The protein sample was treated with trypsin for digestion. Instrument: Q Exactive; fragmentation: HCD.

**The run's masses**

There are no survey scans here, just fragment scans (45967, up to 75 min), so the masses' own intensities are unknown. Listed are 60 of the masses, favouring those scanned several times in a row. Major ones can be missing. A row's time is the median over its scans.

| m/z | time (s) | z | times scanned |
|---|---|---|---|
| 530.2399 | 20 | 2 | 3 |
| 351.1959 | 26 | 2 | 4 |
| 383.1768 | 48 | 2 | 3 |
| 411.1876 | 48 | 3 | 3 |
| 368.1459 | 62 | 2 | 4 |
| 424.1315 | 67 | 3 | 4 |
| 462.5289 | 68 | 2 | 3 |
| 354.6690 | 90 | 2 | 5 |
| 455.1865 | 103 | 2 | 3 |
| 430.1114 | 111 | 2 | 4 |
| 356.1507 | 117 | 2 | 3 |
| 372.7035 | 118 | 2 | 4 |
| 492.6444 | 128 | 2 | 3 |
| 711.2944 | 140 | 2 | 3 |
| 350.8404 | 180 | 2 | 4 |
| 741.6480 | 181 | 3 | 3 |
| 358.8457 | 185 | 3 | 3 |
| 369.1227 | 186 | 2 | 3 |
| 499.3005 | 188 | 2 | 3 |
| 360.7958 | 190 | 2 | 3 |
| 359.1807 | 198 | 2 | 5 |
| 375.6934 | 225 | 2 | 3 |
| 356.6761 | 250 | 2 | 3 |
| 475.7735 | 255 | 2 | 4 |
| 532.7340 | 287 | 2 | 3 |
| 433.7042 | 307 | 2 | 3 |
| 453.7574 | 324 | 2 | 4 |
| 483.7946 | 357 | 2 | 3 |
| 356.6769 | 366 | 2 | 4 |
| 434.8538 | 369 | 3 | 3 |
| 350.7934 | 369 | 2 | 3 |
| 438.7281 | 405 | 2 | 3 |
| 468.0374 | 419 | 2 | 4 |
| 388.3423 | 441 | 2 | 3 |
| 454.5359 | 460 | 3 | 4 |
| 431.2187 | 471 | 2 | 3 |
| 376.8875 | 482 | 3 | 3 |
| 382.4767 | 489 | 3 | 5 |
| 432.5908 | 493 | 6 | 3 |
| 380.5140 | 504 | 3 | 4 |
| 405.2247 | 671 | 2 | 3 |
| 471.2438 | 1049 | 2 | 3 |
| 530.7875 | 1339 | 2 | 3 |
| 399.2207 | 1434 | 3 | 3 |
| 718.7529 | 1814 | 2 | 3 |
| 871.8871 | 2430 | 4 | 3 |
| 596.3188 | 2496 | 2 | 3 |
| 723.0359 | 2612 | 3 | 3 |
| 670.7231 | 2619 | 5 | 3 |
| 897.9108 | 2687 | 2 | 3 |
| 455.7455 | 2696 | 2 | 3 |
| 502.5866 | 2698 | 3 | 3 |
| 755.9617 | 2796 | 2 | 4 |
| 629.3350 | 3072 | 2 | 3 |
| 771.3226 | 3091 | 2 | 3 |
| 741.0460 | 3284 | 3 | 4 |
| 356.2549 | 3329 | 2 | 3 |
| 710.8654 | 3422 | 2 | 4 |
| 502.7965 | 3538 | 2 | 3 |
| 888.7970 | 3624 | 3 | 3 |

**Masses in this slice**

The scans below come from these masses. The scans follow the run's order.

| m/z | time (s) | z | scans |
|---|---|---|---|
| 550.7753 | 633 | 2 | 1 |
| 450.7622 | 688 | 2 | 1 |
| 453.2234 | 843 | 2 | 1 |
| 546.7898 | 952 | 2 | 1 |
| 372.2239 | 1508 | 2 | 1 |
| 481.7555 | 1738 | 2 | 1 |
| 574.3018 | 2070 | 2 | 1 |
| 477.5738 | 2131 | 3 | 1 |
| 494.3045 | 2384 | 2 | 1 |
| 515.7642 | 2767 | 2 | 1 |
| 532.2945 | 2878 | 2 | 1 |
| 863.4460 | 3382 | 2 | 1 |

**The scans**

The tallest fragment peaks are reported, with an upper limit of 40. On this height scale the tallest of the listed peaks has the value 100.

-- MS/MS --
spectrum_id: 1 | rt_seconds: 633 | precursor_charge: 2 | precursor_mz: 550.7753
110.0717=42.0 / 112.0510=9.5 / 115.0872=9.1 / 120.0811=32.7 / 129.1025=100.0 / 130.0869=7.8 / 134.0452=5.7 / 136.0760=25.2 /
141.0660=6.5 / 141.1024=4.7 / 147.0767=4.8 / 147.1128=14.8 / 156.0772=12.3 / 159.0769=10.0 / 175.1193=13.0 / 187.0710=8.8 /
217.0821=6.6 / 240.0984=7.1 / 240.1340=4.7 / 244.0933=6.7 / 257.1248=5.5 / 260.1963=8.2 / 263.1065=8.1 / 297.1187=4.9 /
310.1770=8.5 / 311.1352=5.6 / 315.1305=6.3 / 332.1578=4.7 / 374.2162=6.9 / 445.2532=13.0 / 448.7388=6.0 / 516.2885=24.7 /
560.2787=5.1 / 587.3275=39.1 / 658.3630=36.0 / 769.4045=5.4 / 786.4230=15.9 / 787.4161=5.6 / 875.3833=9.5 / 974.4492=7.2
Assignments: {"159.0769": "a(2)", "175.1193": "y(1)", "187.0710": "b(2)", "297.1187": "b(3)-H2O", "315.1305": "b(3)", "374.2162": "y(4)", "445.2532": "y(5)", "516.2885": "y(6)", "587.3275": "y(7)", "658.3630": "y(8)", "786.4230": "y(9)"}
Ranking:
- ADQQAAAAAAGR, probability 99%

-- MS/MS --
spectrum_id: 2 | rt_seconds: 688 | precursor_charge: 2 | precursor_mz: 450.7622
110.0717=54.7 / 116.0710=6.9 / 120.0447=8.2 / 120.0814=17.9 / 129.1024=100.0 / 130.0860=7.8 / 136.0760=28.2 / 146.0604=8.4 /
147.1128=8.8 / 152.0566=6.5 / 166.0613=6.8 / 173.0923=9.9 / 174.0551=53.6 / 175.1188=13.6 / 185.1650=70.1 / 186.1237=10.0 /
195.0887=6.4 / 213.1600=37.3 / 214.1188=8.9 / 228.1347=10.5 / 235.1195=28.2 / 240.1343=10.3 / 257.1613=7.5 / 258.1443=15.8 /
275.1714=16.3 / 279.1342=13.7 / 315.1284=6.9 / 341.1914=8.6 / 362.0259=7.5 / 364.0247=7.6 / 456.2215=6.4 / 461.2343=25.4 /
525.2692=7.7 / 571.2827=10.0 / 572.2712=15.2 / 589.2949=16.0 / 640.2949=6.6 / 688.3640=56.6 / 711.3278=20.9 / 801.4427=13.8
Assignments: {"129.1024": "y(1)-H2O", "130.0860": "y(1)-NH3", "147.1128": "y(1)", "185.1650": "a(2)", "213.1600": "b(2)", "257.1613": "y(2)-H2O", "258.1443": "y(2)-NH3", "275.1714": "y(2)", "315.1284": "int(QGE)", "461.2343": "y(4)", "571.2827": "y(5)-H2O", "572.2712": "y(5)-NH3", "589.2949": "y(5)", "688.3640": "y(6)", "801.4427": "y(7)"}
Ranking:
- VLVQGEQK, probability 99%

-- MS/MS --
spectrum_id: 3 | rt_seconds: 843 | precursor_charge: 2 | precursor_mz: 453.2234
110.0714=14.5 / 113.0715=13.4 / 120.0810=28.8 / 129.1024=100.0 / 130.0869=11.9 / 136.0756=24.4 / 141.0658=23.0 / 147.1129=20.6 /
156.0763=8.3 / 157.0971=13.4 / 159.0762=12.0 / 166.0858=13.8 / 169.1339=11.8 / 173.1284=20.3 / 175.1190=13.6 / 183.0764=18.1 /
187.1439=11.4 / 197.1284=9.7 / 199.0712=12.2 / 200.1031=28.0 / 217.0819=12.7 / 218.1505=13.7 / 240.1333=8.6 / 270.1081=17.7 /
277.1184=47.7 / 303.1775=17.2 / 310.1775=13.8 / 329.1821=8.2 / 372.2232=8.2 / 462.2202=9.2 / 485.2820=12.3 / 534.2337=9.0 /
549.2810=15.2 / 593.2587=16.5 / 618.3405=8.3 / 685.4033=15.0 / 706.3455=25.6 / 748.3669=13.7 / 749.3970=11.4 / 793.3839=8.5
Assignments: {"129.1024": "y(1)-H2O", "130.0869": "y(1)-NH3", "147.1129": "y(1)", "183.0764": "b(2)-NH3", "200.1031": "b(2)", "218.1505": "y(2)", "329.1821": "y(3)-H2O", "462.2202": "y(4)", "593.2587": "y(5)", "706.3455": "y(6)"}
Ranking:
- AQIMDEAK, probability 99%

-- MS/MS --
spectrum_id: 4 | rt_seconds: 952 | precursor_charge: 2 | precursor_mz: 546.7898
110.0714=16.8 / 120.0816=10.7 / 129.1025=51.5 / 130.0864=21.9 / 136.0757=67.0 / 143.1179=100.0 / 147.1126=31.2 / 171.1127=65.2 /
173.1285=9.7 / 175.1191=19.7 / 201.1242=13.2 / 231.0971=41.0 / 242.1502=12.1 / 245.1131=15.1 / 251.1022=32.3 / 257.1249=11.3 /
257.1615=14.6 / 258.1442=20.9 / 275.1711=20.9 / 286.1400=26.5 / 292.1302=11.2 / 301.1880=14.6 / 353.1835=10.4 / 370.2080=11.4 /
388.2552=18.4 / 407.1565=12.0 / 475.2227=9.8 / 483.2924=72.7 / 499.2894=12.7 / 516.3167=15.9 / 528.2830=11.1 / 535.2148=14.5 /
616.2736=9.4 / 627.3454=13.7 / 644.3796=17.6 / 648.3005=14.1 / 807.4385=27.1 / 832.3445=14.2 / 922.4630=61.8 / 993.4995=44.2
Assignments: {"129.1025": "y(1)-H2O", "130.0864": "y(1)-NH3", "136.0757": "imm(Y)", "143.1179": "a(2)", "147.1126": "y(1)", "171.1127": "b(2)", "242.1502": "int(QL)", "257.1249": "int(QQ)", "257.1615": "y(2)-H2O", "258.1442": "a(3)", "275.1711": "y(2)", "286.1400": "b(3)", "292.1302": "int(YQ)", "370.2080": "int(QQL)", "388.2552": "y(3)", "407.1565": "int(DYQ)", "499.2894": "y(4)-NH3", "516.3167": "y(4)", "535.2148": "int(DYQQ)", "627.3454": "y(5)-NH3", "807.4385": "y(6)", "922.4630": "y(7)", "993.4995": "y(8)"}
Ranking:
- VADYQQLQK, probability 99%

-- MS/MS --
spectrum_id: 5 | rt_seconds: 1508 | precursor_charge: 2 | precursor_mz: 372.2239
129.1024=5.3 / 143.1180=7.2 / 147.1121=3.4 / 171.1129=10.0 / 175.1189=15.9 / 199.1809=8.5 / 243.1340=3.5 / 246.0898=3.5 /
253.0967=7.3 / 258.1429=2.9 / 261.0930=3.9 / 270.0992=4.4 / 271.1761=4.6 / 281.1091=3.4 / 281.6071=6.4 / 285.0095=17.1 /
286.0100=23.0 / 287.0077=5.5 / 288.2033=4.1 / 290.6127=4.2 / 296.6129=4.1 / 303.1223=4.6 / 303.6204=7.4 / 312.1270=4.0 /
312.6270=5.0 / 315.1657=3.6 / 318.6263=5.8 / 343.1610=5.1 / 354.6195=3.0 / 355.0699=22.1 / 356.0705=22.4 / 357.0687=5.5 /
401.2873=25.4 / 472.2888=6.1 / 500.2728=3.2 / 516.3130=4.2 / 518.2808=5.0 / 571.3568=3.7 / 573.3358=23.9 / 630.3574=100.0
Assignments: {"143.1180": "a(2)", "171.1129": "b(2)", "175.1189": "y(1)", "271.1761": "y(2)-NH3", "288.2033": "y(2)", "315.1657": "a(4)", "343.1610": "b(4)", "401.2873": "y(3)", "516.3130": "y(4)", "573.3358": "y(5)", "630.3574": "y(6)"}
Ranking:
- LGGDILR, probability 98%

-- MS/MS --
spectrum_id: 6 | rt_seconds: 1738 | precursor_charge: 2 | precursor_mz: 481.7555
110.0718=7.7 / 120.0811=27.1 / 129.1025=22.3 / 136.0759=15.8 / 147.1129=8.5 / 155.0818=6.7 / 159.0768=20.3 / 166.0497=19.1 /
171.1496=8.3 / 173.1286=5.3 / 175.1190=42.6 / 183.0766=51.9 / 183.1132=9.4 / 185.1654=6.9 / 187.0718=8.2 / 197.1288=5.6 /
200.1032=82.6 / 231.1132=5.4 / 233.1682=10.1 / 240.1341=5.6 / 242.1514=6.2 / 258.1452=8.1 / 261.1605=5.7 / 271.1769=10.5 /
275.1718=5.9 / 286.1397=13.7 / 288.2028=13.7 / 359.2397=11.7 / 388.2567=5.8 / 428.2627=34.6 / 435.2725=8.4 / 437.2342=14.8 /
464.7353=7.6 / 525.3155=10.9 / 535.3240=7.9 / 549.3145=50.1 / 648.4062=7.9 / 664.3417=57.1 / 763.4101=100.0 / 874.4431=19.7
Assignments: {"120.0811": "imm(F)", "175.1190": "y(1)", "183.0766": "b(2)-NH3", "200.1032": "b(2)", "261.1605": "int(FL)", "271.1769": "a(3)", "288.2028": "y(2)", "435.2725": "y(3)", "437.2342": "y(7)-H2O^2+", "549.3145": "y(4)", "664.3417": "y(5)", "763.4101": "y(6)", "874.4431": "y(7)-NH3"}
Ranking:
- AQVDNFLR, probability 98%

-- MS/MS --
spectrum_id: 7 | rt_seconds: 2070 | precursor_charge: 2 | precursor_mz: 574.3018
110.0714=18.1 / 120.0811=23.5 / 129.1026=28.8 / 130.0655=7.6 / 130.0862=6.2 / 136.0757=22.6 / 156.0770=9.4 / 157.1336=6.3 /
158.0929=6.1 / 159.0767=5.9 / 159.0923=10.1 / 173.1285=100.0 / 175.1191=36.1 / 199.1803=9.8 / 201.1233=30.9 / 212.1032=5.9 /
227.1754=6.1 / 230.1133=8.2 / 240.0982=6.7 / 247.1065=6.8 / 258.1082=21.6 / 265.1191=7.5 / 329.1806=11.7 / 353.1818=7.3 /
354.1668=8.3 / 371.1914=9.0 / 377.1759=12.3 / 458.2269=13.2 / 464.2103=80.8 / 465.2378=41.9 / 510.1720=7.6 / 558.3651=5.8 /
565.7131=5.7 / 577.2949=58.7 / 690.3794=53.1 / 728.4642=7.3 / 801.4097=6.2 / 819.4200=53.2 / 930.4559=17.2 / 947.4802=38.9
Assignments: {"158.0929": "y(1)-NH3", "173.1285": "a(2)", "175.1191": "y(1)", "199.1803": "int(LI-CO)", "201.1233": "b(2)", "227.1754": "int(LI)", "230.1133": "int(QE-CO)", "240.0982": "int(QE-H2O)", "258.1082": "int(QE)", "329.1806": "b(3)", "353.1818": "int(LQE-H2O)", "371.1914": "int(LQE)", "377.1759": "y(3)", "458.2269": "b(4)", "464.2103": "y(4)", "465.2378": "y(8)-H2O^2+", "577.2949": "y(5)", "690.3794": "y(6)", "801.4097": "y(7)-H2O", "819.4200": "y(7)", "930.4559": "y(8)-NH3", "947.4802": "y(8)"}
Ranking:
- SLQELISSDR, probability 99%

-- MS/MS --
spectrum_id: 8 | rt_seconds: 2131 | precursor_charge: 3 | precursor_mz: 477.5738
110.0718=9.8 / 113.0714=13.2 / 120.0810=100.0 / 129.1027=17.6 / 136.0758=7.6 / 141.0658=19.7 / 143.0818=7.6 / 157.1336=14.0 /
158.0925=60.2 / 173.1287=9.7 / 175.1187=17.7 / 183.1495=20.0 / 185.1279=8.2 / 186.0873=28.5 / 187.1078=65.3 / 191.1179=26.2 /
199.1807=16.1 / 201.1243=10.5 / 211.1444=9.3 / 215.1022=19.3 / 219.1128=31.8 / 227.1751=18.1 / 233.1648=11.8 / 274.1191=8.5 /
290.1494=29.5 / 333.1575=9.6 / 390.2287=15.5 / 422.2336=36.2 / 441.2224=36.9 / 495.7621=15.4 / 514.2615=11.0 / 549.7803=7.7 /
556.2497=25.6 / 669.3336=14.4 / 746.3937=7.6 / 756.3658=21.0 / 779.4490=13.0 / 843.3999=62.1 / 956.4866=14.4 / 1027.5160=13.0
Assignments: {"110.0718": "imm(H)", "120.0810": "imm(F)", "143.0818": "int(AA)", "157.1336": "int(AL-CO)", "158.0925": "a(2)", "173.1287": "int(LS-CO)", "175.1187": "y(1)", "185.1279": "int(AL)", "186.0873": "b(2)", "191.1179": "int(AF-CO)", "201.1243": "int(LS)", "219.1128": "int(AF)", "290.1494": "int(AFA)", "333.1575": "b(3)", "441.2224": "y(3)", "514.2615": "y(9)^2+", "549.7803": "y(10)^2+", "556.2497": "y(4)", "669.3336": "y(5)", "756.3658": "y(6)", "843.3999": "y(7)", "956.4866": "y(8)", "1027.5160": "y(9)"}
Ranking:
- NAFAALSSIDHER, probability 99%

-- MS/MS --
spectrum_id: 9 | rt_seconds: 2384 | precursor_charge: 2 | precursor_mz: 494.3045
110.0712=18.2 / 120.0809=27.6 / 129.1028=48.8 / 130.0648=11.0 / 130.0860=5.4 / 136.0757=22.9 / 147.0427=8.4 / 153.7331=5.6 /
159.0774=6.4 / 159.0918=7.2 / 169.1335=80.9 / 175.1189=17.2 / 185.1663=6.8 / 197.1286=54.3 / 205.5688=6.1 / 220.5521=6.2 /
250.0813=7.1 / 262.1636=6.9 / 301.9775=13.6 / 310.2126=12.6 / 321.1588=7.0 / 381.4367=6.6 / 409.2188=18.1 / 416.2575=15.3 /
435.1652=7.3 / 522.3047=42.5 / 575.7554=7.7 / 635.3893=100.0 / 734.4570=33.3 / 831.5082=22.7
Assignments: {"129.1028": "a(2)", "136.0757": "imm(Y)", "169.1335": "int(VP-CO)", "175.1189": "y(1)", "197.1286": "int(VP)", "310.2126": "int(PVI)", "321.1588": "y(2)-NH3", "409.2188": "y(3)", "416.2575": "y(7)^2+", "522.3047": "y(4)", "635.3893": "y(5)", "734.4570": "y(6)", "831.5082": "y(7)"}
Ranking:
- GVPVIIAYR, probability 99%

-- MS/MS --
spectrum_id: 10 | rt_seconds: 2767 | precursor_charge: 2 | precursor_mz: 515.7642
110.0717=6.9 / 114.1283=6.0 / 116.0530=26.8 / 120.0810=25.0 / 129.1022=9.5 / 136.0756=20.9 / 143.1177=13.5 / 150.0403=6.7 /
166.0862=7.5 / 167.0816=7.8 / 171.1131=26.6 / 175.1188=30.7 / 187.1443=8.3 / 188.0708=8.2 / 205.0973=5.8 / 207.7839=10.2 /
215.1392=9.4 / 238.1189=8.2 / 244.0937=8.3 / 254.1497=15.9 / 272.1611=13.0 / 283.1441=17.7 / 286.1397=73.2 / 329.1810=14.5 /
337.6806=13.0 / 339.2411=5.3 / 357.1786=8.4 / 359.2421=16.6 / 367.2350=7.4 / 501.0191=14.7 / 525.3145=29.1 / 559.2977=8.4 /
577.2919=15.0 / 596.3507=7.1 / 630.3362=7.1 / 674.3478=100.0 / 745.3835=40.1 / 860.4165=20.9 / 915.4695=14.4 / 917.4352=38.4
Assignments: -
Ranking: unidentified

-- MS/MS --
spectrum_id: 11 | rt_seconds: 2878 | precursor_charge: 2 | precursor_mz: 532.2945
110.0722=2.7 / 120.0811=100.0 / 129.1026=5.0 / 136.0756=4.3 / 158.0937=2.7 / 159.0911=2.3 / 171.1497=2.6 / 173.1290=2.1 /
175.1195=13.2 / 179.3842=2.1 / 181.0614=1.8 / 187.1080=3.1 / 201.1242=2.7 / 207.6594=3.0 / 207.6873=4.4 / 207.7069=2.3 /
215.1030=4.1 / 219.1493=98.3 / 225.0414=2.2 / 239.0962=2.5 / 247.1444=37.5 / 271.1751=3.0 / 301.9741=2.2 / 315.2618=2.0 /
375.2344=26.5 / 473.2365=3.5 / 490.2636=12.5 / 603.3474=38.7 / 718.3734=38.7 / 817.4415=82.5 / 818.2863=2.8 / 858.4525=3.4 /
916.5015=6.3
Assignments: {"120.0811": "imm(F)", "158.0937": "y(1)-NH3", "173.1290": "int(SL-CO)", "175.1195": "y(1)", "187.1080": "int(VD-CO)", "201.1242": "int(SL)", "215.1030": "int(VD)", "219.1493": "a(2)", "247.1444": "b(2)", "271.1751": "y(2)-NH3", "375.2344": "y(3)", "473.2365": "y(4)-NH3", "490.2636": "y(4)", "603.3474": "y(5)", "718.3734": "y(6)", "817.4415": "y(7)", "916.5015": "y(8)"}
Ranking:
- FVVDIDSLR, probability 99%

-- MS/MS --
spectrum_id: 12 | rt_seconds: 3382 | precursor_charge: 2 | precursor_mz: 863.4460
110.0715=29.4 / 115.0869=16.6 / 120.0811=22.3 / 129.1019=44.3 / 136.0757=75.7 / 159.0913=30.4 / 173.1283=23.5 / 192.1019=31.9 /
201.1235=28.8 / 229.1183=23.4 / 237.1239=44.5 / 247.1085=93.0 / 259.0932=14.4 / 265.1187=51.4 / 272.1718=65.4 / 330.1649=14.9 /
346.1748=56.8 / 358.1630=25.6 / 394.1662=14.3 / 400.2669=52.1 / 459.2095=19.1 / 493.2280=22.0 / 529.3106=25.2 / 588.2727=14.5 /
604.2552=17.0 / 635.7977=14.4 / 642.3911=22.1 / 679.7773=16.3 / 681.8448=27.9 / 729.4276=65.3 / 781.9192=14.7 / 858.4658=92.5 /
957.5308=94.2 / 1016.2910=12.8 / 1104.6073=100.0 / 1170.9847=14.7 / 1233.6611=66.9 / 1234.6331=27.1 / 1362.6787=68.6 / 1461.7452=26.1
Assignments: {"120.0811": "imm(F)", "136.0757": "imm(Y)", "173.1283": "int(TV-CO)", "201.1235": "int(TV)", "229.1183": "int(VE)", "237.1239": "a(2)", "247.1085": "b(2)-H2O", "259.0932": "int(EE)", "265.1187": "b(2)", "272.1718": "y(2)", "330.1649": "int(TVE)", "346.1748": "b(3)-H2O", "358.1630": "int(VEE)", "400.2669": "y(3)", "459.2095": "int(TVEE)", "493.2280": "b(4)", "529.3106": "y(4)", "604.2552": "b(5)-H2O", "642.3911": "y(5)", "681.8448": "y(11)^2+", "729.4276": "y(6)", "781.9192": "y(13)^2+", "858.4658": "y(7)", "957.5308": "y(8)", "1104.6073": "y(9)", "1233.6611": "y(10)", "1362.6787": "y(11)", "1461.7452": "y(12)"}
Ranking:
- YTVEEFVESLEKPR, probability 99%

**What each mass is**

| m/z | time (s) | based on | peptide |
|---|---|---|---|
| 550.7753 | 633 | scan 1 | ADQQAAAAAAGR |
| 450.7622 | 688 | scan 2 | VLVQGEQK |
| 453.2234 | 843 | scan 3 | AQIMDEAK |
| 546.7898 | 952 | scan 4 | VADYQQLQK |
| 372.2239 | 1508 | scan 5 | LGGDILR |
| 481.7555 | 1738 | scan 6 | AQVDNFLR |
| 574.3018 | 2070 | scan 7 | SLQELISSDR |
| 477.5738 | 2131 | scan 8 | NAFAALSSIDHER |
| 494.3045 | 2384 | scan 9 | GVPVIIAYR |
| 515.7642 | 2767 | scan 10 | unassigned |
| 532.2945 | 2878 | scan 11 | FVVDIDSLR |
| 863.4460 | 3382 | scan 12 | YTVEEFVESLEKPR |